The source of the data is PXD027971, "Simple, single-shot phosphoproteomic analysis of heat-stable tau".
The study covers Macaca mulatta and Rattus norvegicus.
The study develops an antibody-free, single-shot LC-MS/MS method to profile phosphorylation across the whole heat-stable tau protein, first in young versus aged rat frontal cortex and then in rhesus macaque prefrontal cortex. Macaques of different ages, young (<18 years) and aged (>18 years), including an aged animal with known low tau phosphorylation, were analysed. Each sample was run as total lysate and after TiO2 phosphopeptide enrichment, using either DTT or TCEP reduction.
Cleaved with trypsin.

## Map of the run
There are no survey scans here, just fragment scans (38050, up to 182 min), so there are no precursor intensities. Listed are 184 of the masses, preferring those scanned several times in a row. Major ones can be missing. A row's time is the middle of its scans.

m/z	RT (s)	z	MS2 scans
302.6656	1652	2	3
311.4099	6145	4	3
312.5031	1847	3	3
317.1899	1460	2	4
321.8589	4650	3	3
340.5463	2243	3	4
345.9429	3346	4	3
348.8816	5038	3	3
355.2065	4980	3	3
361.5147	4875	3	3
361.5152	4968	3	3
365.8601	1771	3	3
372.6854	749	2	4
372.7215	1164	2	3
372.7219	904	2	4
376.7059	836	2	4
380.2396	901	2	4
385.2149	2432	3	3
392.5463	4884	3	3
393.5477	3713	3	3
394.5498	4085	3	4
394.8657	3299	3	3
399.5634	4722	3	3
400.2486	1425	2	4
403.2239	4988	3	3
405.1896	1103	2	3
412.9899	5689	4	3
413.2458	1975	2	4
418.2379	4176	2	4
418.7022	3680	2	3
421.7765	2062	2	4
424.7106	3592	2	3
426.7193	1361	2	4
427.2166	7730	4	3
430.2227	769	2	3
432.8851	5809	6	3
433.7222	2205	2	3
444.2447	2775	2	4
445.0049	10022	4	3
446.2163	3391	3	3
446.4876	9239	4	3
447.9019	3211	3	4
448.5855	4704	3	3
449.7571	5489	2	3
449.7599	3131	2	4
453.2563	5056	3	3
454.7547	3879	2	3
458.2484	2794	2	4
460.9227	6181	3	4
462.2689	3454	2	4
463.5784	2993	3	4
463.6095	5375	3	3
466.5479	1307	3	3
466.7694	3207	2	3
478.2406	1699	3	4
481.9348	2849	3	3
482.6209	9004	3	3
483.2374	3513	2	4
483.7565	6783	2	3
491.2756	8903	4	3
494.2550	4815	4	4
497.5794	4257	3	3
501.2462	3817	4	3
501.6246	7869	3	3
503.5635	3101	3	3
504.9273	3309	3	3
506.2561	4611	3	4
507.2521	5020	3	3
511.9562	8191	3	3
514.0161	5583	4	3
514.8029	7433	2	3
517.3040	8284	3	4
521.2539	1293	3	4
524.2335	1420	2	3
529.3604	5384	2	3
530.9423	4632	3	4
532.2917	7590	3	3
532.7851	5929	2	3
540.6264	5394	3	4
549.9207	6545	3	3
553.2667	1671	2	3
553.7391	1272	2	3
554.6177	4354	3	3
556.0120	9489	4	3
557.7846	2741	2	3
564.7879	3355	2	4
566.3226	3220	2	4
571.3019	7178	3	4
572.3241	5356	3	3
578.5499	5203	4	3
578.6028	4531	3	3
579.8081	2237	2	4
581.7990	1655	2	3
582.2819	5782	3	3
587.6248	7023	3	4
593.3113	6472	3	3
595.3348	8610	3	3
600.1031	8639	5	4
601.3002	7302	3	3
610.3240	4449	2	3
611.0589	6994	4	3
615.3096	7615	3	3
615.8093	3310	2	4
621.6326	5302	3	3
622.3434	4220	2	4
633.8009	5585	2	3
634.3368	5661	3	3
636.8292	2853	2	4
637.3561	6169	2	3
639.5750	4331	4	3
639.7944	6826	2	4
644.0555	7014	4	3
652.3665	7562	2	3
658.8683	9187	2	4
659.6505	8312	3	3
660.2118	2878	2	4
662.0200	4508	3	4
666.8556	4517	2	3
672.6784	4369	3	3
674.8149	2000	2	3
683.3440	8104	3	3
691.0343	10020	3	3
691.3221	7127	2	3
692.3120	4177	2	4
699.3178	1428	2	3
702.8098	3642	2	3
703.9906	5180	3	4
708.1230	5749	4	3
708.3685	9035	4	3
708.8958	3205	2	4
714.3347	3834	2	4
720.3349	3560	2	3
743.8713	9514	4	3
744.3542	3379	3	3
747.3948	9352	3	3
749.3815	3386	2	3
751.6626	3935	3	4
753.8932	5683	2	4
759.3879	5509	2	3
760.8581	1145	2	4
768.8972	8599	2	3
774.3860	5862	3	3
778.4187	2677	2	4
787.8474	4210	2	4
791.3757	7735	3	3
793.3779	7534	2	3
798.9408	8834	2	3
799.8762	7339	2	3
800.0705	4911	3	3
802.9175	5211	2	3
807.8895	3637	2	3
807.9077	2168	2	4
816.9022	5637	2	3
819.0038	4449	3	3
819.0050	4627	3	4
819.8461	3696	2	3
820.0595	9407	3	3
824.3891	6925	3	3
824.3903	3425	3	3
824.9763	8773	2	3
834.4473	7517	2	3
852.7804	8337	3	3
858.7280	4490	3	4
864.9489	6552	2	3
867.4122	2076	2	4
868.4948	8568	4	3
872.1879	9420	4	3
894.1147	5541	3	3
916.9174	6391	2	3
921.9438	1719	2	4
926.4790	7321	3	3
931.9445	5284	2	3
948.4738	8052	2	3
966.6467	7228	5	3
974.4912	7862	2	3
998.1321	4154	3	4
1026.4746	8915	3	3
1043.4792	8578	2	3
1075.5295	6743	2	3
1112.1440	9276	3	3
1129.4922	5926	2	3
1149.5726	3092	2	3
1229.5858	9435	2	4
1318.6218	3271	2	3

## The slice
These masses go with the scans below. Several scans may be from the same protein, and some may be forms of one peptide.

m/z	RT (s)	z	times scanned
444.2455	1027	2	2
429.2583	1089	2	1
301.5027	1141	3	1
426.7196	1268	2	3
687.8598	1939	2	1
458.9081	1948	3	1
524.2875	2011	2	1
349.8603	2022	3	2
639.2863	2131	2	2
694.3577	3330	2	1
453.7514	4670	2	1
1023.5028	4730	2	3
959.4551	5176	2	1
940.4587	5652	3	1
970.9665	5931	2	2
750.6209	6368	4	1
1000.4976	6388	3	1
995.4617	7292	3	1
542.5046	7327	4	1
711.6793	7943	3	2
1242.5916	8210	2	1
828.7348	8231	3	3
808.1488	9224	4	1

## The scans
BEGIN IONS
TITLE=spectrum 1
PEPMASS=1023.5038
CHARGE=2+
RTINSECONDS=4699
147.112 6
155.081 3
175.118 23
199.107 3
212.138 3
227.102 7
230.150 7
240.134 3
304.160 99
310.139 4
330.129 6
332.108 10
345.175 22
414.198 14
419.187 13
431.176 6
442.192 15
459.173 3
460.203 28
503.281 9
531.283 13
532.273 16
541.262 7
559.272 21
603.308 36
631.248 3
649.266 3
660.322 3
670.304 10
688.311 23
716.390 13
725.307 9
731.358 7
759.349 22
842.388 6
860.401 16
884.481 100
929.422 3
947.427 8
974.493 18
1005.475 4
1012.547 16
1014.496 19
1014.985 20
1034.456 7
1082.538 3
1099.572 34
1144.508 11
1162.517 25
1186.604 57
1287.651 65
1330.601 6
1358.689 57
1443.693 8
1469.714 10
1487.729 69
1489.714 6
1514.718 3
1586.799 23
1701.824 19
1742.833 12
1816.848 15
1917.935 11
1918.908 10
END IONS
Sequence: KTDDVEATSSQPALALDER
Probability: 0.98
Lower-ranked matches: n/a
From: Microtubule-associated protein 1B (EGK_16567, G7MU92)
Peak annotations: 175.12 -> y1 | 212.14 -> b2-H2O | 230.15 -> b2 | 304.16 -> y2 | 330.13 -> internal DDV | 332.11 -> internal TDD | 345.18 -> b3 | 419.19 -> y3 | 431.18 -> internal TDDV | 442.19 -> b4-H2O | 459.17 -> internal DDVE | 460.20 -> b4 | 532.27 -> y4 | 541.26 -> b5-H2O | 559.27 -> b5 | 603.31 -> y5 | 660.32 -> a6 | 670.30 -> b6-H2O | 688.31 -> b6 | 716.39 -> y6 | 731.36 -> a7 | 759.35 -> b7 | 842.39 -> b8-H2O | 860.40 -> b8 | 884.48 -> y8 | 929.42 -> b9-H2O | 947.43 -> b9 | 1012.55 -> y9 | 1014.50 -> precursor-H2O++ | 1014.99 -> precursor-NH3++ | 1034.46 -> b10 | 1082.54 -> y10-NH3 | 1099.57 -> y10 | 1144.51 -> b11-H2O | 1162.52 -> b11 | 1186.60 -> y11 | 1287.65 -> y12 | 1330.60 -> b13 | 1358.69 -> y13 | 1443.69 -> b14 | 1469.71 -> y14-H2O | 1487.73 -> y14 | 1514.72 -> b15 | 1586.80 -> y15 | 1701.82 -> y16 | 1742.83 -> b17 | 1816.85 -> y17

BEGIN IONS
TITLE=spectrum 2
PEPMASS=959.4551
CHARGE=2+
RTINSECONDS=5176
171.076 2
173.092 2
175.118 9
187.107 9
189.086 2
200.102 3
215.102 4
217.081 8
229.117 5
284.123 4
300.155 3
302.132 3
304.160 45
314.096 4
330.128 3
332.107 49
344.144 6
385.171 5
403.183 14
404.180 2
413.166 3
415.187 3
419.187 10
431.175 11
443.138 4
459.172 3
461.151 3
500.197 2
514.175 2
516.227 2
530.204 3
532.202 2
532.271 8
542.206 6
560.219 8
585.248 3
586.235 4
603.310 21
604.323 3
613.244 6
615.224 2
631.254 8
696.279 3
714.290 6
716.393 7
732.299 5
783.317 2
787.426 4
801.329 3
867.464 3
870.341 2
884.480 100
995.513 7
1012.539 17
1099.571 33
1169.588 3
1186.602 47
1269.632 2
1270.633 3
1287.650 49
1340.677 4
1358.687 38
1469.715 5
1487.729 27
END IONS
Compared with scan 1, the neutral mass is about 128.10 Da lighter. Shared peaks include that scan's y6, y8, y9, y10, y11, y12, y13 and y14. Shifted by that mass: that scan's b3 to 217.08 (b2 here), b4 to 332.11 (b3 here), b5 to 431.18 (b4 here), b6 to 560.22 (b5 here), b7 to 631.25 (b6 here).
Sequence: TDDVEATSSQPALALDER
Probability: 0.99
Lower-ranked matches: n/a
From: Microtubule-associated protein 1B (EGK_16567, G7MU92)
Peak annotations: 173.09 -> internal AT | 175.12 -> y1 | 187.11 -> internal DV-CO | 189.09 -> a2 | 215.10 -> internal DV | 217.08 -> b2 | 229.12 -> internal VE | 284.12 -> internal EAT-H2O | 300.16 -> internal VEA | 302.13 -> internal EAT | 304.16 -> y2 | 314.10 -> b3-H2O | 330.13 -> internal DDV | 332.11 -> b3 | 344.14 -> internal DVE | 403.18 -> a4 | 413.17 -> b4-H2O | 419.19 -> y3 | 431.18 -> b4 | 459.17 -> internal DDVE | 532.27 -> y4 | 542.21 -> b5-H2O | 560.22 -> b5 | 603.31 -> y5 | 613.24 -> b6-H2O | 631.25 -> b6 | 714.29 -> b7-H2O | 716.39 -> y6 | 732.30 -> b7 | 787.43 -> y7 | 801.33 -> b8-H2O | 884.48 -> y8 | 995.51 -> y9-NH3 | 1012.54 -> y9 | 1099.57 -> y10 | 1186.60 -> y11 | 1269.63 -> y12-H2O | 1270.63 -> y12-NH3 | 1287.65 -> y12 | 1340.68 -> y13-H2O | 1358.69 -> y13 | 1469.72 -> y14-H2O | 1487.73 -> y14

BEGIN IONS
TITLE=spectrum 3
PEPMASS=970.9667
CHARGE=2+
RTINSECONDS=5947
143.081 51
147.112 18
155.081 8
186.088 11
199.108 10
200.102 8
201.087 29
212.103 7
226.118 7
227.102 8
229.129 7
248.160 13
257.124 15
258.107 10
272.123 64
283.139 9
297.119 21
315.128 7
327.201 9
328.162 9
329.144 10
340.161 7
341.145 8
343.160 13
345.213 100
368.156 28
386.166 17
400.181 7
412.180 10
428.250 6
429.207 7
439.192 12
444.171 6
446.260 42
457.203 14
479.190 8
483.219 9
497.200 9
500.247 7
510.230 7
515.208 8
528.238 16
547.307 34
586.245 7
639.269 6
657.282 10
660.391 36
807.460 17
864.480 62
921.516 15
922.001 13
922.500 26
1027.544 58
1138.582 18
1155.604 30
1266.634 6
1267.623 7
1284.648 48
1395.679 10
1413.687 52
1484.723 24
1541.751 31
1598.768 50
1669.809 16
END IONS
Sequence: AAEAGGAEEQYGFLTTPTK
Probability: 0.99
Lower-ranked matches: n/a
From: Microtubule-associated protein 1B (EGK_16567, G7MU92)
Peak annotations: 143.08 -> b2 | 147.11 -> y1 | 186.09 -> internal AGG | 199.11 -> internal TP | 201.09 -> internal AE | 248.16 -> y2 | 257.12 -> internal AGGA | 258.11 -> internal EQ | 272.12 -> b3 | 315.13 -> internal EAGG | 327.20 -> y3-H2O | 329.14 -> internal AEAG | 343.16 -> b4 | 345.21 -> y3 | 400.18 -> b5 | 428.25 -> y4-H2O | 429.21 -> a6 | 439.19 -> b6-H2O | 446.26 -> y4 | 457.20 -> b6 | 500.25 -> a7 | 510.23 -> b7-H2O | 528.24 -> b7 | 547.31 -> y5 | 639.27 -> b8-H2O | 657.28 -> b8 | 660.39 -> y6 | 807.46 -> y7 | 864.48 -> y8 | 1027.54 -> y9 | 1138.58 -> y10-NH3 | 1155.60 -> y10 | 1266.63 -> y11-H2O | 1267.62 -> y11-NH3 | 1284.65 -> y11 | 1395.68 -> y12-H2O | 1413.69 -> y12 | 1484.72 -> y13 | 1541.75 -> y14 | 1598.77 -> y15 | 1669.81 -> y16

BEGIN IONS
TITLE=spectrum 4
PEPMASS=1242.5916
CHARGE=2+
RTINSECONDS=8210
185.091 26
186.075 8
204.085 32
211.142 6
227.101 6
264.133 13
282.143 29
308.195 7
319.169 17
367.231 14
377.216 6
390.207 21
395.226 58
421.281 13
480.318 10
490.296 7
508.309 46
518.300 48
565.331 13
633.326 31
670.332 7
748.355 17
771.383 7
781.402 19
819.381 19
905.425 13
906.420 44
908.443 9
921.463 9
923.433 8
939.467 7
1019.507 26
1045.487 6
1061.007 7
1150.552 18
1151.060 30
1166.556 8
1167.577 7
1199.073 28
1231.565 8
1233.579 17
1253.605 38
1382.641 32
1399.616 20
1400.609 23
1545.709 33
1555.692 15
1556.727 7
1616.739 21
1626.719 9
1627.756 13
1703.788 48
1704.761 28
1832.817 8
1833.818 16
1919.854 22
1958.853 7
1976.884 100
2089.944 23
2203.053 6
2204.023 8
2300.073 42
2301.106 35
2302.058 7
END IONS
Sequence: SPPLIGSESAYESFLSADDKASGR
Probability: 0.90
Lower-ranked matches: n/a
From: Microtubule-associated protein 1B (EGK_16567, G7MU92)
Peak annotations: 185.09 -> b2 | 211.14 -> internal PL | 264.13 -> b3-H2O | 282.14 -> b3 | 308.20 -> internal PPL | 319.17 -> y3 | 367.23 -> a4 | 377.22 -> b4-H2O | 390.21 -> y4 | 395.23 -> b4 | 421.28 -> internal PPLI | 490.30 -> b5-H2O | 508.31 -> b5 | 518.30 -> y5 | 565.33 -> b6 | 633.33 -> y6 | 748.36 -> y7 | 781.40 -> b8 | 819.38 -> y8 | 906.42 -> y9 | 921.46 -> b10-H2O | 939.47 -> b10 | 1019.51 -> y10 | 1045.49 -> y20++ | 1150.55 -> y22++ | 1151.06 -> y22++ 13C | 1166.56 -> y11 | 1199.07 -> y23++ | 1231.57 -> b12 | 1233.58 -> precursor-H2O++ | 1253.61 -> y12 | 1382.64 -> y13 | 1545.71 -> y14 | 1616.74 -> y15 | 1703.79 -> y16 | 1832.82 -> y17 | 1833.82 -> b18-H2O | 1919.85 -> y18 | 1958.85 -> y19-H2O | 1976.88 -> y19 | 2089.94 -> y20 | 2203.05 -> y21 | 2300.07 -> y22

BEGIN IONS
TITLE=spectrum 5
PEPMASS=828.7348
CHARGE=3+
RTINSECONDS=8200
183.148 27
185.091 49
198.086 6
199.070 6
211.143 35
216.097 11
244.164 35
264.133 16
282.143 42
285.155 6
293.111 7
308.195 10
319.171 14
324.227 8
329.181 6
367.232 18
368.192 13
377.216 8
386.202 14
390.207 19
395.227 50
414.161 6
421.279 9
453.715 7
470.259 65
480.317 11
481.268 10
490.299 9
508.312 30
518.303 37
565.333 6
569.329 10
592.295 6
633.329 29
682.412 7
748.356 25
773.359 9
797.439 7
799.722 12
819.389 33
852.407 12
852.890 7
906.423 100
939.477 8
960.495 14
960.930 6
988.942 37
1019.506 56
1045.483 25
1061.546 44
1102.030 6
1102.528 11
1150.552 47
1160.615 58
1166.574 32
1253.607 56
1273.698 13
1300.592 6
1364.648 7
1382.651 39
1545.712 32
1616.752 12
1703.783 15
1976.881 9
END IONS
Same neutral mass as scan 4, in a different charge state and at about the same time. Shared peaks include scan 4's y12, y13, y14, y15, y16, y19, y20++ and y22++.
Sequence: SPPLIGSESAYESFLSADDKASGR
Probability: 0.99
Lower-ranked matches: n/a
From: Microtubule-associated protein 1B (EGK_16567, G7MU92)
Peak annotations: 183.15 -> internal PL-CO | 185.09 -> b2 | 198.09 -> internal ASG-H2O | 211.14 -> internal PL | 216.10 -> internal ASG | 264.13 -> b3-H2O | 282.14 -> b3 | 293.11 -> internal YE | 308.20 -> internal PPL | 319.17 -> y3 | 324.23 -> internal PLI | 367.23 -> a4 | 377.22 -> b4-H2O | 390.21 -> y4 | 395.23 -> b4 | 421.28 -> internal PPLI | 453.72 -> y9++ | 480.32 -> a5 | 490.30 -> b5-H2O | 508.31 -> b5 | 518.30 -> y5 | 565.33 -> b6 | 633.33 -> y6 | 748.36 -> y7 | 773.36 -> y14++ | 799.72 -> y23+++ | 819.39 -> y8 | 906.42 -> y9 | 939.48 -> b10 | 988.94 -> y19++ | 1019.51 -> y10 | 1045.48 -> y20++ | 1102.03 -> y21++ | 1102.53 -> b11 | 1150.55 -> y22++ | 1166.57 -> y11 | 1253.61 -> y12 | 1300.59 -> b13-H2O | 1364.65 -> y13-H2O | 1382.65 -> y13 | 1545.71 -> y14 | 1616.75 -> y15 | 1703.78 -> y16 | 1976.88 -> y19

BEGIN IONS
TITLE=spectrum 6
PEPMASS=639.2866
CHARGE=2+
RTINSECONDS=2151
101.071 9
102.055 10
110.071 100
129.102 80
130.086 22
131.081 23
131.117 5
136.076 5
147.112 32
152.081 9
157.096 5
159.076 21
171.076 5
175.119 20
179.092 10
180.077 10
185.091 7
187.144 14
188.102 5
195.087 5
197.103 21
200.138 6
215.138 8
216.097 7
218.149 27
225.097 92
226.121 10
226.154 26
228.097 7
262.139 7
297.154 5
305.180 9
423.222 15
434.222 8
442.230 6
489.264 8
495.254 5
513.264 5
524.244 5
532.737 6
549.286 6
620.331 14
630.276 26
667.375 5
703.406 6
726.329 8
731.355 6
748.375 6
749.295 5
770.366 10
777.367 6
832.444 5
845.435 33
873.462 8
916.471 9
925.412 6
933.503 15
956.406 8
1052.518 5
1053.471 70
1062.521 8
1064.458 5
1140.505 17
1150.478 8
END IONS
Sequence: HSPTEYEESAK
Probability: 0.99
Lower-ranked matches: n/a
From: Microtubule-associated protein 1B (EGK_16567, G7MU92)
Peak annotations: 102.06 -> Imm-E | 110.07 -> Imm-H | 129.10 -> y1-H2O | 130.09 -> y1-NH3 | 136.08 -> Imm-Y | 147.11 -> y1 | 157.10 -> internal SP-CO | 185.09 -> internal SP | 197.10 -> a2 | 200.14 -> y2-H2O | 218.15 -> y2 | 225.10 -> b2 | 305.18 -> y3 | 434.22 -> y4 | 630.28 -> precursor-H2O++ | 726.33 -> y6 | 749.30 -> internal PTEYEE | 1053.47 -> y9 | 1140.51 -> y10
Likely also present: SASSPKPDTKAPQATTEAK (3+, m/z 639.00): 159.08 -> b2 | 549.29 -> y5 | 770.37 -> b8 | 845.44 -> y8 | 916.47 -> y9

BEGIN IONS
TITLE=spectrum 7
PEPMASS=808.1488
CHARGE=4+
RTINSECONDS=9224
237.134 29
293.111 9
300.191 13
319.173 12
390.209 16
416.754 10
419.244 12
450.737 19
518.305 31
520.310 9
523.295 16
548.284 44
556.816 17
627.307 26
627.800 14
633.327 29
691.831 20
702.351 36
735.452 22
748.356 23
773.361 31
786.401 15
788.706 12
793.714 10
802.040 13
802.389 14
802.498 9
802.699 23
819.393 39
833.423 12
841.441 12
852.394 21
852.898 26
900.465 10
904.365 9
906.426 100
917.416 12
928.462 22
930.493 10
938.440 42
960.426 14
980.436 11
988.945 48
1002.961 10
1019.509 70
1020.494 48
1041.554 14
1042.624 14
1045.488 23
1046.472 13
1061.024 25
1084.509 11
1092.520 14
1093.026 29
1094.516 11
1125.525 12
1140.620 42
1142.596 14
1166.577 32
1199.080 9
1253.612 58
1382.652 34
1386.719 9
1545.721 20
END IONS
Compared with scan 5, the neutral mass is about 745.38 Da heavier. Recurring here: that scan's y10, y11, y12, y13, y14, y14++, y19++ and y20++. Moved by the same mass: that scan's b4 to 1140.62 (b10 here).
Sequence: VLSPLRS[Phospho]PPLIGSESAYESFLSADDKASGR
Probability: 0.80
Lower-ranked matches: VLS[Phospho]PLRSPPLIGSESAYESFLSADDKASGR (prob. 0.20)
The site of the modification is ambiguous.
From: Microtubule-associated protein 1B (EGK_16567, G7MU92)
Peak annotations for the first candidate: 293.11 -> internal YE | 300.19 -> b3 | 319.17 -> y3 | 390.21 -> y4 | 416.75 -> b8-H3PO4++ | 518.31 -> y5 | 627.31 -> y12++ | 633.33 -> y6 | 691.83 -> y13++ | 735.45 -> b7-H3PO4 | 748.36 -> y7 | 773.36 -> y14++ | 819.39 -> y8 | 833.42 -> b7 | 852.39 -> y16++ | 852.90 -> y16++ 13C | 906.43 -> y9 | 960.43 -> y18++ | 980.44 -> y19-NH3++ | 988.95 -> y19++ | 1019.51 -> y10 | 1045.49 -> y20++ | 1093.03 -> y21-H2O++ | 1140.62 -> b10 | 1166.58 -> y11 | 1199.08 -> y23++ | 1253.61 -> y12 | 1382.65 -> y13 | 1545.72 -> y14

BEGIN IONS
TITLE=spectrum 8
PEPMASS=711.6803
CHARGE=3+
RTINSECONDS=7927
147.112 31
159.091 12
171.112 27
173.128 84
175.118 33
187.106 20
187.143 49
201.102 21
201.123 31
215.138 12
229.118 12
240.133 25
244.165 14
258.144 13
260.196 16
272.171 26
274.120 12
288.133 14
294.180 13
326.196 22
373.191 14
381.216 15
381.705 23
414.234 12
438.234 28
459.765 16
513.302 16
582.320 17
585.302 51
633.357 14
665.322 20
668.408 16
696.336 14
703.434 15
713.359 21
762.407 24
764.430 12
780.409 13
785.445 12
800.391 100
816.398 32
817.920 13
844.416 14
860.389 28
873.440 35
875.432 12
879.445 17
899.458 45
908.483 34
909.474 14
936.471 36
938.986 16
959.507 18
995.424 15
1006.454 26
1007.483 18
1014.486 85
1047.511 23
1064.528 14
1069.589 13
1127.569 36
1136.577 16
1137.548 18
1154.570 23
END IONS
Sequence: KLGDVS[Phospho]PTQIDVSQFGSFK
Probability: 0.98
Lower-ranked matches: n/a
From: Microtubule-associated protein 1B (EGK_16567, G7MU92)
Peak annotations: 147.11 -> y1 | 294.18 -> y2 | 381.22 -> y3 | 414.23 -> b4 | 438.23 -> y4 | 513.30 -> b5 | 582.32 -> b6-H3PO4 | 585.30 -> y5 | 696.34 -> y6-NH3 | 713.36 -> y6 | 800.39 -> y7 | 899.46 -> y8 | 908.48 -> b9-H3PO4 | 1006.45 -> b9 | 1014.49 -> y9 | 1127.57 -> y10

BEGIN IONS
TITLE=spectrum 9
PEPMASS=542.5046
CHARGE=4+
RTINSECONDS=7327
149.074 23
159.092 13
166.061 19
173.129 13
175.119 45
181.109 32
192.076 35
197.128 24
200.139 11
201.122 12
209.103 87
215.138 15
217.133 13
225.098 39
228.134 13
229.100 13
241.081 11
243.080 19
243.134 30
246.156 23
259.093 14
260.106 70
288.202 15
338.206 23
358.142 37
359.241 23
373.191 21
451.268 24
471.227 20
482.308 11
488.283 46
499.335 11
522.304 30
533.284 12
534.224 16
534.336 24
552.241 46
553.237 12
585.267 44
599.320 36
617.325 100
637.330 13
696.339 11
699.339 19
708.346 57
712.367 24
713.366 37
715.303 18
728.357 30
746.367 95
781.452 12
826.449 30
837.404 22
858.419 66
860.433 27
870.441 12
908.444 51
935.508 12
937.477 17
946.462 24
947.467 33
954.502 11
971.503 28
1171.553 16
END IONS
Sequence: HSPTEYEESAKAEADAYIR
Probability: 0.99
Lower-ranked matches: n/a
From: Microtubule-associated protein 1B (EGK_16567, G7MU92)
Peak annotations: 175.12 -> y1 | 225.10 -> b2 | 288.20 -> y2 | 451.27 -> y3 | 522.30 -> y4 | 534.22 -> b5-H2O | 552.24 -> b5 | 637.33 -> y5 | 715.30 -> b6 | 837.40 -> y7 | 908.44 -> y8

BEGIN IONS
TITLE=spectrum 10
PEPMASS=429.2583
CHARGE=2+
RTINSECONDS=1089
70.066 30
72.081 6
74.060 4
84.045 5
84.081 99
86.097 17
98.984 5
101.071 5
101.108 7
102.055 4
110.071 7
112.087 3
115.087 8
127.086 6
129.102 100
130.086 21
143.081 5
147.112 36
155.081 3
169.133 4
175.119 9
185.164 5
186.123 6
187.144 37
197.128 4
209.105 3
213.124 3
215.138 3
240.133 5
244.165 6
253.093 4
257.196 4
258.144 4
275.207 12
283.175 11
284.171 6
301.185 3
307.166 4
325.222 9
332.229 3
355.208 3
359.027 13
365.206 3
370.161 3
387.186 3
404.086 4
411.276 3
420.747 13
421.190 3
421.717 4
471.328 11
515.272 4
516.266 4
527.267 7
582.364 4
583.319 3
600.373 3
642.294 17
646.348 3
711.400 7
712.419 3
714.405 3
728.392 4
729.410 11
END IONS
Sequence: KEEPVKK
Probability: 0.99
Lower-ranked matches: n/a
From: Microtubule-associated protein 1B (EGK_16567, G7MU92)
Peak annotations: 70.07 -> Imm-P | 72.08 -> Imm-V | 84.05 -> Imm-E-H2O | 84.08 -> Imm-K-NH3 | 101.11 -> a1 | 102.06 -> Imm-E | 129.10 -> y1-H2O | 130.09 -> y1-NH3 | 147.11 -> y1 | 240.13 -> b2-H2O | 257.20 -> y2-H2O | 258.14 -> b2 | 275.21 -> y2 | 325.22 -> internal PVK | 365.21 -> y6++ | 370.16 -> b3-NH3 | 387.19 -> b3 | 420.75 -> precursor-NH3++ | 471.33 -> y4 | 582.36 -> y5-H2O | 600.37 -> y5 | 711.40 -> b6 | 729.41 -> y6

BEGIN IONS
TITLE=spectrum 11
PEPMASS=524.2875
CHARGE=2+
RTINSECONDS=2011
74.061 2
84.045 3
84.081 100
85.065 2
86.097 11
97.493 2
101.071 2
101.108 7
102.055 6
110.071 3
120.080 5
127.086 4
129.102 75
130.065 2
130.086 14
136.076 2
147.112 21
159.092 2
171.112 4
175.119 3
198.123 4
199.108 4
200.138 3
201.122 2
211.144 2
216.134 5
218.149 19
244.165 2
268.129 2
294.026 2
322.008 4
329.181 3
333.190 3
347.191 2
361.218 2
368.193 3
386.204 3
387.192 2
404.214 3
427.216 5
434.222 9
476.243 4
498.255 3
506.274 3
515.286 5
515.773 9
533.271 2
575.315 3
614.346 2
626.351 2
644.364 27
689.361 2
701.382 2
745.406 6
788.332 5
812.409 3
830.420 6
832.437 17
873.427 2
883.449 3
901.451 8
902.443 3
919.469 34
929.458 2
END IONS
Sequence: KSSTPLSEAK
Probability: 0.99
Lower-ranked matches: n/a
From: Microtubule-associated protein 1B (EGK_16567, G7MU92)
Peak annotations: 74.06 -> Imm-T | 84.05 -> Imm-E-H2O | 84.08 -> Imm-K-NH3 | 86.10 -> Imm-L/I | 101.11 -> a1 | 102.06 -> Imm-E | 129.10 -> y1-H2O | 130.09 -> y1-NH3 | 147.11 -> y1 | 198.12 -> b2-H2O | 199.11 -> b2-NH3 | 200.14 -> y2-H2O | 201.12 -> y2-NH3 | 211.14 -> internal PL | 216.13 -> b2 | 218.15 -> y2 | 329.18 -> y3-H2O | 347.19 -> y3 | 386.20 -> b4-H2O | 404.21 -> b4 | 427.22 -> internal PLSE | 434.22 -> y4 | 498.26 -> internal PLSEA | 515.29 -> precursor-H2O++ | 515.77 -> precursor-NH3++ | 614.35 -> b6 | 626.35 -> y6-H2O | 644.36 -> y6 | 701.38 -> b7 | 745.41 -> y7 | 812.41 -> b8-H2O | 830.42 -> b8 | 832.44 -> y8 | 883.45 -> b9-H2O | 901.45 -> b9 | 902.44 -> y9-NH3 | 919.47 -> y9

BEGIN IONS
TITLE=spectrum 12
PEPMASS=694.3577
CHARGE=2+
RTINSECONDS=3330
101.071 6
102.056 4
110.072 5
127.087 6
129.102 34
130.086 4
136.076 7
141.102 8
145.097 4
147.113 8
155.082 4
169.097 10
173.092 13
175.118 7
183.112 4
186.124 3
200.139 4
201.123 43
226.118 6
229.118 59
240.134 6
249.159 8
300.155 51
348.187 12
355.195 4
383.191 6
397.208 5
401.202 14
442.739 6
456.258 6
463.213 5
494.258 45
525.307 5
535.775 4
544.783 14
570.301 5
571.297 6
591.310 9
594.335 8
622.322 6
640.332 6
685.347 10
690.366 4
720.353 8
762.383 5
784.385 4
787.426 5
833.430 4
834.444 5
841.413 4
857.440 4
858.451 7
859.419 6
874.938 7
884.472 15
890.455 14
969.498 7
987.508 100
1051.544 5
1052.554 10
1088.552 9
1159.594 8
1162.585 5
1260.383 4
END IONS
Sequence: DLATPGLEKDSGGK
Probability: 0.99
Lower-ranked matches: n/a
From: Microtubule-associated protein 1B (EGK_16567, G7MU92)
Peak annotations: 102.06 -> Imm-E | 127.09 -> internal PG-CO | 129.10 -> y1-H2O | 130.09 -> y1-NH3 | 145.10 -> internal AT-CO | 147.11 -> y1 | 155.08 -> internal PG | 173.09 -> internal AT | 186.12 -> y2-H2O | 201.12 -> a2 | 229.12 -> b2 | 300.16 -> b3 | 348.19 -> y4 | 383.19 -> b4-H2O | 397.21 -> internal PGLE | 401.20 -> b4 | 463.21 -> y5 | 494.26 -> y10++ | 535.78 -> y11-H2O++ | 544.78 -> y11++ | 571.30 -> y12-H2O++ | 591.31 -> y6 | 640.33 -> internal PGLEKD | 685.35 -> precursor-H2O++ | 720.35 -> y7 | 833.43 -> y8 | 890.46 -> y9 | 969.50 -> y10-H2O | 987.51 -> y10 | 1088.55 -> y11 | 1159.59 -> y12

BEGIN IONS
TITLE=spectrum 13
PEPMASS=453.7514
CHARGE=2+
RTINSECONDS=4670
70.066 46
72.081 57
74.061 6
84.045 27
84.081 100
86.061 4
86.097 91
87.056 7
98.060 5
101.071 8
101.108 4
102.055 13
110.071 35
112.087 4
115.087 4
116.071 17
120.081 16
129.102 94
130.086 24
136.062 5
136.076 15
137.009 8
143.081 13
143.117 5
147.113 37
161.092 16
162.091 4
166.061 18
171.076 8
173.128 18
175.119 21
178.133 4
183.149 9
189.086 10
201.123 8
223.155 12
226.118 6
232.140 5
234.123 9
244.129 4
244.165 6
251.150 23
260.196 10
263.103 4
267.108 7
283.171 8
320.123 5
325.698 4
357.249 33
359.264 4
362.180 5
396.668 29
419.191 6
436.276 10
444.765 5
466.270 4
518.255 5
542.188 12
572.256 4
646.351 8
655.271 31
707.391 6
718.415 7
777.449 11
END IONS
Sequence: STDFVPIK
Probability: 0.95
Lower-ranked matches: n/a
From: Microtubule-associated protein 1B (EGK_16567, G7MU92)
Peak annotations: 70.07 -> Imm-P | 72.08 -> Imm-V | 74.06 -> Imm-T | 84.08 -> Imm-K-NH3 | 86.10 -> Imm-L/I | 101.11 -> Imm-K | 120.08 -> Imm-F | 129.10 -> y1-H2O | 130.09 -> y1-NH3 | 147.11 -> y1 | 161.09 -> a2 | 171.08 -> b2-H2O | 189.09 -> b2 | 260.20 -> y2 | 357.25 -> y3 | 718.42 -> y6

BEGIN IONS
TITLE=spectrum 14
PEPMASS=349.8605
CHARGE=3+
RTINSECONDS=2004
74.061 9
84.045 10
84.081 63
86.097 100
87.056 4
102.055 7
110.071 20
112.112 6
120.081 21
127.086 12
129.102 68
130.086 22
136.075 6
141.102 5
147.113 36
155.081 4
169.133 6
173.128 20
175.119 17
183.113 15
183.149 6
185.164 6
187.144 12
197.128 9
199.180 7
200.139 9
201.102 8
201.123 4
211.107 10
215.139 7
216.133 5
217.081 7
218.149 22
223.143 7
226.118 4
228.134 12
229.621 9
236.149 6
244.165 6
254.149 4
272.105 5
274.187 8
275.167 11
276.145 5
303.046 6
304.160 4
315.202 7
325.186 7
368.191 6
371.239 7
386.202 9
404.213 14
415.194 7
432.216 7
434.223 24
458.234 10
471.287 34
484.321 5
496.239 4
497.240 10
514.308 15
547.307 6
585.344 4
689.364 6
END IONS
Same neutral mass as scan 11, at another charge and at about the same time. Shared peaks include scan 11's b2, b4, y1, y2 and y4.
Sequence: KSSTPLSEAK
Probability: 0.99
Lower-ranked matches: n/a
From: Microtubule-associated protein 1B (EGK_16567, G7MU92)
Peak annotations: 74.06 -> y1++ | 84.05 -> Imm-E-H2O | 84.08 -> Imm-K-NH3 | 86.10 -> Imm-L/I | 102.06 -> Imm-E | 129.10 -> y1-H2O | 130.09 -> y1-NH3 | 147.11 -> y1 | 200.14 -> y2-H2O | 201.12 -> y2-NH3 | 216.13 -> b2 | 218.15 -> y2 | 386.20 -> b4-H2O | 404.21 -> b4 | 434.22 -> y4 | 547.31 -> y5

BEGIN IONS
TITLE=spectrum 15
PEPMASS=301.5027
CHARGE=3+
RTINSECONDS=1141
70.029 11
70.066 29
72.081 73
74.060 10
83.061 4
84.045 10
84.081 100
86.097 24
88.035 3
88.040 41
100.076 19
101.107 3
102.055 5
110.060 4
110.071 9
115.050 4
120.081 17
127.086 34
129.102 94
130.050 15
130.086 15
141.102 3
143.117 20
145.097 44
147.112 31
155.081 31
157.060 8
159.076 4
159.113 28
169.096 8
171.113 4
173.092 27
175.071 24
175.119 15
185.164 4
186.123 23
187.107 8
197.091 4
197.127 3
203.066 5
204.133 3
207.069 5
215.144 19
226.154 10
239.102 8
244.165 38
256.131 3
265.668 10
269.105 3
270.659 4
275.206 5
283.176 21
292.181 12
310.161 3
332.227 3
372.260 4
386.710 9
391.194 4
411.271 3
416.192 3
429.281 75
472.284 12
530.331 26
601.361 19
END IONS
Sequence: DSVATGKPK
Probability: 0.99
Lower-ranked matches: n/a
From: Microtubule-associated protein 1B (EGK_16567, G7MU92)
Peak annotations: 70.07 -> Imm-P | 72.08 -> Imm-V | 74.06 -> y1++ | 84.08 -> Imm-K-NH3 | 88.04 -> a1 | 101.11 -> Imm-K | 129.10 -> y1-H2O | 130.09 -> y1-NH3 | 147.11 -> y1 | 175.07 -> a2 | 203.07 -> b2 | 215.14 -> y4++ | 226.15 -> y2-H2O | 244.17 -> y2 | 265.67 -> y5++ | 283.18 -> internal GKP | 292.18 -> y6-H2O++ | 372.26 -> y3 | 411.27 -> y4-H2O | 429.28 -> y4 | 530.33 -> y5 | 601.36 -> y6

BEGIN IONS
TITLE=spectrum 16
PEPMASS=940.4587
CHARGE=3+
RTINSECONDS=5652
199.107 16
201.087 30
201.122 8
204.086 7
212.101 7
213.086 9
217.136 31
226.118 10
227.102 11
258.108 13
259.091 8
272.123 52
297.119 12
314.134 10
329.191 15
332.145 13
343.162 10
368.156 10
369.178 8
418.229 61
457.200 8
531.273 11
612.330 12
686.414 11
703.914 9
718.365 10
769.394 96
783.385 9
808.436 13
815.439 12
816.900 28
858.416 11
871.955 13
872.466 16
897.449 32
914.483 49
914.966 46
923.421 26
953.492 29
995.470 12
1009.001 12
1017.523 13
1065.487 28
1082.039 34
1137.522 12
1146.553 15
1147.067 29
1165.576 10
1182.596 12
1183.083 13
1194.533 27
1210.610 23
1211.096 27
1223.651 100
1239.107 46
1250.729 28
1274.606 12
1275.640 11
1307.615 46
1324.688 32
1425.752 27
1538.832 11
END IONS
Against scan 3, the neutral mass is about 878.44 Da heavier. Shared peaks include scan 3's b3, b4 and b6. Shifted by that mass: scan 3's y3 to 1223.65 (y12 here), y4 to 1324.69 (y13 here), y5 to 1425.75 (y14 here), y6 to 1538.83 (y15 here).
Sequence: AAEAGGAEEQYGFLTTPTKQPGAQSPGR
Probability: 0.99
Lower-ranked matches: n/a
From: Microtubule-associated protein 1B (EGK_16567, G7MU92)
Peak annotations: 199.11 -> internal TP | 201.09 -> internal AE | 226.12 -> internal QP | 258.11 -> internal EQ | 259.09 -> internal EE | 272.12 -> b3 | 329.19 -> y3 | 343.16 -> b4 | 457.20 -> b6 | 612.33 -> y12++ | 769.39 -> y8 | 871.96 -> y17++ | 897.45 -> y9 | 953.49 -> y18++ | 1009.00 -> y19-NH3++ | 1017.52 -> y19++ | 1082.04 -> y20++ | 1146.55 -> y21++ | 1210.61 -> y23++ | 1223.65 -> y12 | 1239.11 -> y24++ | 1274.61 -> y25++ | 1324.69 -> y13 | 1425.75 -> y14 | 1538.83 -> y15

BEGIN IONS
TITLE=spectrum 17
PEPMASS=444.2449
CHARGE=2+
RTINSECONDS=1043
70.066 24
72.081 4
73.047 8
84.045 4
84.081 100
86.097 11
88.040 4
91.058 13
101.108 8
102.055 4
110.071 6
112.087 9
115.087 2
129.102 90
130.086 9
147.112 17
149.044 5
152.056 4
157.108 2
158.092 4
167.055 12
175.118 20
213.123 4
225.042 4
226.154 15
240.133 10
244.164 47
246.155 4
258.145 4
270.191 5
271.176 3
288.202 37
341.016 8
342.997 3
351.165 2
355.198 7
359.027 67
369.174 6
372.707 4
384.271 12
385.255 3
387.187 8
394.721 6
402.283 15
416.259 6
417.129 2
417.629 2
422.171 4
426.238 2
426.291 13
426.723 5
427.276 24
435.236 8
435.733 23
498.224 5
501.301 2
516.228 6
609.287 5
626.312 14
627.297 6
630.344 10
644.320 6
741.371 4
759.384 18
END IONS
Sequence: KEEKEPK
Probability: 0.99
Lower-ranked matches: n/a
From: Microtubule-associated protein 1B (EGK_16567, G7MU92)
Peak annotations: 70.07 -> Imm-P | 84.05 -> Imm-E-H2O | 84.08 -> Imm-K-NH3 | 101.11 -> a1 | 102.06 -> Imm-E | 129.10 -> y1-H2O | 130.09 -> y1-NH3 | 147.11 -> y1 | 226.15 -> y2-H2O | 240.13 -> b2-H2O | 244.16 -> y2 | 258.15 -> b2 | 355.20 -> y3-H2O | 369.17 -> b3-H2O | 387.19 -> b3 | 435.24 -> precursor-H2O++ | 435.73 -> precursor-NH3++ | 501.30 -> y4 | 516.23 -> internal EEKE | 626.31 -> b5-H2O | 627.30 -> b5-NH3 | 630.34 -> y5 | 644.32 -> b5 | 741.37 -> b6 | 759.38 -> y6

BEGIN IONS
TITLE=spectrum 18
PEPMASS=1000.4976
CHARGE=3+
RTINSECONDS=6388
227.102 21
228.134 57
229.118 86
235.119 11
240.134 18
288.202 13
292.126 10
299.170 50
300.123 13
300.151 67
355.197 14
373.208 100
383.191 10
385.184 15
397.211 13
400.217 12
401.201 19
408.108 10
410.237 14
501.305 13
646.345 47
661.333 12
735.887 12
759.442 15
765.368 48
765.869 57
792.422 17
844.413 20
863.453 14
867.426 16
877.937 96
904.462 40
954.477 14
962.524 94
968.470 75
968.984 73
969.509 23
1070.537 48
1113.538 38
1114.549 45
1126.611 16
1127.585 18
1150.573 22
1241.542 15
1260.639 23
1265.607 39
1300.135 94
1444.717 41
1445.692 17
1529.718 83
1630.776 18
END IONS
Relative to scan 12, this peptide measures about 1611.77 Da heavier. Recurring here: that scan's b2, b3 and b4. Shifted by that mass, divided by the ion's charge: scan 12's y10++ to 1300.14 (y24++ here).
Sequence: DLATPGLEKDSGGKTPGDFSYAYQKPEK
Probability: 0.90
Lower-ranked matches: n/a
From: Microtubule-associated protein 1B (EGK_16567, G7MU92)
Peak annotations: 229.12 -> b2 | 300.15 -> b3 | 355.20 -> y3-H2O | 373.21 -> y3 | 383.19 -> b4-H2O | 397.21 -> internal PGLE | 401.20 -> b4 | 501.31 -> y4 | 735.89 -> b15++ | 765.37 -> y13++ | 765.87 -> y13++ 13C | 792.42 -> y6 | 863.45 -> y7 | 1113.54 -> y9 | 1114.55 -> y9 13C | 1260.64 -> y10 | 1300.14 -> y24++ | 1529.72 -> y13 | 1630.78 -> y14

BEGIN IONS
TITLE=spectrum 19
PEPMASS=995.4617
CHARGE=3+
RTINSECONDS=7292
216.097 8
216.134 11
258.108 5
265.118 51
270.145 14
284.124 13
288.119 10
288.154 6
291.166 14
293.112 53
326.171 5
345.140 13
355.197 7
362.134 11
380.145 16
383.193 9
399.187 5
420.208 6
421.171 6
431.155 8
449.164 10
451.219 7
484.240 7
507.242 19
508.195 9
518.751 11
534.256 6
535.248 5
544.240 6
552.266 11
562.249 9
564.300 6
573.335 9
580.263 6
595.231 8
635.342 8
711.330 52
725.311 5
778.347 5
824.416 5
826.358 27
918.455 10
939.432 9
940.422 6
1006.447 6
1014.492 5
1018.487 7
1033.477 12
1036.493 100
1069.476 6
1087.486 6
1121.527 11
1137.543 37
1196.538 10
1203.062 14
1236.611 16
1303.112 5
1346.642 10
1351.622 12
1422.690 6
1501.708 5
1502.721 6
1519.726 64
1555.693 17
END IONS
Sequence: YESSLYSQEYSKPADVTPLN[Deamidated]GFSEGSK
Probability: 0.99
Lower-ranked matches: n/a
From: Microtubule-associated protein 1B (EGK_16567, G7MU92)
Peak annotations: 216.10 -> internal SQ | 216.13 -> y2-H2O | 258.11 -> internal QE | 265.12 -> a2 | 270.15 -> internal SSL-H2O | 284.12 -> internal PAD | 288.15 -> internal SSL | 291.17 -> y3 | 293.11 -> b2 | 326.17 -> internal PLN[Deamidated] | 345.14 -> internal SQE | 362.13 -> b3-H2O | 380.15 -> b3 | 383.19 -> internal PADV | 420.21 -> y4 | 421.17 -> internal QEY | 449.16 -> b4-H2O | 451.22 -> internal SSLY | 484.24 -> internal PADVT | 507.24 -> y5 | 518.75 -> y10++ | 552.27 -> a5 | 562.25 -> b5-H2O | 580.26 -> b5 | 711.33 -> y7 | 725.31 -> b6-H2O | 824.42 -> y16++ | 826.36 -> y8 | 939.43 -> y9 | 1018.49 -> y10-H2O | 1036.49 -> y10 | 1121.53 -> y21++ | 1137.54 -> y11 | 1203.06 -> y22++ | 1236.61 -> y12 | 1303.11 -> y24++ | 1346.64 -> y25++ | 1351.62 -> y13 | 1422.69 -> y14 | 1501.71 -> y15-H2O | 1502.72 -> y15-H2O 13C | 1519.73 -> y15

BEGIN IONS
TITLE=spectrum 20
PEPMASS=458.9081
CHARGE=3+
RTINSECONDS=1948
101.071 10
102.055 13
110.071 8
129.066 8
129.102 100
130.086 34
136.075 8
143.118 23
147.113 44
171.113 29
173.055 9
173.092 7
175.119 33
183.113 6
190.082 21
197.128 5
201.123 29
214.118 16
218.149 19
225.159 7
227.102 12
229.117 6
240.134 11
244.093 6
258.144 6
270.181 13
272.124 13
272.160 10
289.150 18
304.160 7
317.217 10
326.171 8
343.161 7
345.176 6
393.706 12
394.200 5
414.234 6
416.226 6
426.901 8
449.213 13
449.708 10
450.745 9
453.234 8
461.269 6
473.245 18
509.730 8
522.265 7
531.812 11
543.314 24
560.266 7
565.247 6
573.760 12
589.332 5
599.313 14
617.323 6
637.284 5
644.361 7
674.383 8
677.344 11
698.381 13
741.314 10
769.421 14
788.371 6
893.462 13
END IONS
Sequence: KESKEETPEVAK
Probability: 0.99
Lower-ranked matches: n/a
From: Microtubule-associated protein 1B (EGK_16567, G7MU92)
Peak annotations: 102.06 -> Imm-E | 129.10 -> y1-H2O | 130.09 -> y1-NH3 | 147.11 -> y1 | 173.09 -> b3++ | 201.12 -> y2-NH3 | 218.15 -> y2 | 240.13 -> b2-H2O | 258.14 -> b2 | 272.16 -> y5++ | 317.22 -> y3 | 326.17 -> internal PEV | 345.18 -> b3 | 453.23 -> precursor-NH3+++ | 543.31 -> y5 | 644.36 -> y6

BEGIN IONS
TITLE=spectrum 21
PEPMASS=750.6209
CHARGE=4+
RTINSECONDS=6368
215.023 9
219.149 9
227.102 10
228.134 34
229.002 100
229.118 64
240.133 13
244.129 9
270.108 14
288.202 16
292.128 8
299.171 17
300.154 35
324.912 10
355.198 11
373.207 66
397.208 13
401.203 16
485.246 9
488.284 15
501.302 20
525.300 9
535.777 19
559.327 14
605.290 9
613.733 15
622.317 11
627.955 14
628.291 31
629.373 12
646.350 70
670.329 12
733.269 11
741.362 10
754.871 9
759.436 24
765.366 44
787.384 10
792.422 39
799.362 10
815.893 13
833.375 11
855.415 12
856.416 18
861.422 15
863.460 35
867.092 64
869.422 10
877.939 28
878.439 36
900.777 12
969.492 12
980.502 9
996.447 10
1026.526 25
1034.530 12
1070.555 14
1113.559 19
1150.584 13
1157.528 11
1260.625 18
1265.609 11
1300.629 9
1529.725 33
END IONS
Same neutral mass as scan 18, at another charge and at about the same time. Shared peaks include scan 18's y3, y4, y6, y7, y9, y10, y13 and y13++.
Sequence: DLATPGLEKDSGGKTPGDFSYAYQKPEK
Probability: 0.90
Lower-ranked matches: n/a
From: Microtubule-associated protein 1B (EGK_16567, G7MU92)
Peak annotations: 227.10 -> internal PE | 229.12 -> b2 | 244.13 -> internal KD | 270.11 -> internal PGD | 292.13 -> internal YQ | 300.15 -> b3 | 355.20 -> y3-H2O | 373.21 -> y3 | 397.21 -> internal PGLE | 401.20 -> b4 | 501.30 -> y4 | 525.30 -> internal PGLEK | 765.37 -> y13++ | 792.42 -> y6 | 815.89 -> y14++ | 861.42 -> b18-H2O++ | 863.46 -> y7 | 867.09 -> y24+++ | 900.78 -> y25+++ | 1026.53 -> y8 | 1113.56 -> y9 | 1260.63 -> y10 | 1529.73 -> y13

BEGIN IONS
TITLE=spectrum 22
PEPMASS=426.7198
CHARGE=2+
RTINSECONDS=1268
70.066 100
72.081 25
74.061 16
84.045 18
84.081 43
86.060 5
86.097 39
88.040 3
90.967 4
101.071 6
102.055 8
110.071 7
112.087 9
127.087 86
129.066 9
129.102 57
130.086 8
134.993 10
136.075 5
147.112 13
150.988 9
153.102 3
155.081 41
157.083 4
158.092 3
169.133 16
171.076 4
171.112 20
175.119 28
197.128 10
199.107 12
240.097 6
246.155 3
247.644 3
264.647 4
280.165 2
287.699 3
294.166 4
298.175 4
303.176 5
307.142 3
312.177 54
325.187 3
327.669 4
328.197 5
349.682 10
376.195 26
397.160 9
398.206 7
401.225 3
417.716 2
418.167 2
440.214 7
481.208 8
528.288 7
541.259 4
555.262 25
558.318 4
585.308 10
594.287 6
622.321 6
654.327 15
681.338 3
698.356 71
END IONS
Sequence: TPVQDHR
Probability: 0.99
Lower-ranked matches: n/a
From: Microtubule-associated protein 1B (EGK_16567, G7MU92)
Peak annotations: 70.07 -> Imm-P | 72.08 -> Imm-V | 74.06 -> a1 | 84.05 -> Imm-Q-NH3 | 88.04 -> Imm-D | 101.07 -> Imm-Q | 110.07 -> Imm-H | 112.09 -> Imm-R-NH3 | 158.09 -> y1-NH3 | 171.11 -> a2 | 175.12 -> y1 | 199.11 -> b2 | 280.17 -> b3-H2O | 294.17 -> y2-H2O | 298.18 -> b3 | 312.18 -> y2 | 325.19 -> internal PVQ | 327.67 -> y5++ | 376.20 -> y6++ | 417.72 -> precursor-H2O++ | 440.21 -> internal PVQD | 541.26 -> b5 | 555.26 -> y4 | 654.33 -> y5

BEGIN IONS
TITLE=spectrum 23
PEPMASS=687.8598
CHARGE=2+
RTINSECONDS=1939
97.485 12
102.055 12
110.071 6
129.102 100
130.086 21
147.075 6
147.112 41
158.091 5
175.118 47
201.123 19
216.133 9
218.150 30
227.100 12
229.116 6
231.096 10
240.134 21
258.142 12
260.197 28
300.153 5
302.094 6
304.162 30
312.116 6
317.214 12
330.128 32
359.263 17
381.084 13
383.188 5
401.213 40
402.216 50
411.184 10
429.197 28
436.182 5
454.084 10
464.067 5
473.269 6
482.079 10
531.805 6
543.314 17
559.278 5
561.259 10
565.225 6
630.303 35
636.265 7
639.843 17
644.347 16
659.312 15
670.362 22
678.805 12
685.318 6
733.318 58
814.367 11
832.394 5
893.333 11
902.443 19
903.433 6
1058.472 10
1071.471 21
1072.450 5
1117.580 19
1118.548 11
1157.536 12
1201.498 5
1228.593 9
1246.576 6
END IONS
Same neutral mass as scan 20, at another charge and at about the same time. Shared peaks include that scan's b2, y1, y2, y3, y5 and y6.
Sequence: KESKEETPEVAK
Probability: 0.99
Lower-ranked matches: n/a
From: Microtubule-associated protein 1B (EGK_16567, G7MU92)
Peak annotations: 102.06 -> Imm-E | 129.10 -> y1-H2O | 130.09 -> y1-NH3 | 147.11 -> y1 | 201.12 -> y2-NH3 | 218.15 -> y2 | 240.13 -> b2-H2O | 258.14 -> b2 | 300.15 -> internal EVA | 317.21 -> y3 | 473.27 -> b4 | 543.31 -> y5 | 559.28 -> y10++ | 644.35 -> y6 | 832.39 -> b7 | 902.44 -> y8 | 1117.58 -> y10 | 1228.59 -> b11

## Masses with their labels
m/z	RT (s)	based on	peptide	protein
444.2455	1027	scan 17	KEEKEPK	Microtubule-associated protein 1B (G7MU92)
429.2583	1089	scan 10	KEEPVKK	Microtubule-associated protein 1B (G7MU92)
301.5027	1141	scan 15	DSVATGKPK	Microtubule-associated protein 1B (G7MU92)
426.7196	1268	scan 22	TPVQDHR	Microtubule-associated protein 1B (G7MU92)
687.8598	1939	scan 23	KESKEETPEVAK	Microtubule-associated protein 1B (G7MU92)
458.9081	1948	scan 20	KESKEETPEVAK	Microtubule-associated protein 1B (G7MU92)
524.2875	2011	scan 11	KSSTPLSEAK	Microtubule-associated protein 1B (G7MU92)
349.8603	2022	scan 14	KSSTPLSEAK	Microtubule-associated protein 1B (G7MU92)
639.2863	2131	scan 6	HSPTEYEESAK	Microtubule-associated protein 1B (G7MU92)
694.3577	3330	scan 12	DLATPGLEKDSGGK	Microtubule-associated protein 1B (G7MU92)
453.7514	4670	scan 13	STDFVPIK	Microtubule-associated protein 1B (G7MU92)
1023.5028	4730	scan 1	KTDDVEATSSQPALALDER	Microtubule-associated protein 1B (G7MU92)
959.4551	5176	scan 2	TDDVEATSSQPALALDER	Microtubule-associated protein 1B (G7MU92)
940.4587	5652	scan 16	AAEAGGAEEQYGFLTTPTKQPGAQSPGR	Microtubule-associated protein 1B (G7MU92)
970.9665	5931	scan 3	AAEAGGAEEQYGFLTTPTK	Microtubule-associated protein 1B (G7MU92)
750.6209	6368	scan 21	DLATPGLEKDSGGKTPGDFSYAYQKPEK	Microtubule-associated protein 1B (G7MU92)
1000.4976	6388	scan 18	DLATPGLEKDSGGKTPGDFSYAYQKPEK	Microtubule-associated protein 1B (G7MU92)
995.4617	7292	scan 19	YESSLYSQEYSKPADVTPLN[Deamidated]GFSEGSK	Microtubule-associated protein 1B (G7MU92)
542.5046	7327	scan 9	HSPTEYEESAKAEADAYIR	Microtubule-associated protein 1B (G7MU92)
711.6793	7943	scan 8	KLGDVS[Phospho]PTQIDVSQFGSFK	Microtubule-associated protein 1B (G7MU92)
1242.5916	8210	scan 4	SPPLIGSESAYESFLSADDKASGR	Microtubule-associated protein 1B (G7MU92)
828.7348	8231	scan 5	SPPLIGSESAYESFLSADDKASGR	Microtubule-associated protein 1B (G7MU92)
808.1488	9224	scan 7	VLSPLRS[Phospho]PPLIGSESAYESFLSADDKASGR (site uncertain)	Microtubule-associated protein 1B (G7MU92)

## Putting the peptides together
- Scans 1, 2, 3, 4, 5, 6, 7, 8, 9, 10, 11, 12, 13, 14, 15, 16, 17, 18, 19, 20, 21, 22 and 23: 19 peptides of Microtubule-associated protein 1B (EGK_16567, G7MU92). These scans cover residues 559-570, 723-729, 741-750, 762-777, 969-987, 1052-1079, 1165-1191, 1394-1423, 1462-1469, 1477-1514, 1633-1639 and 1850-1877 of its 2468 residues.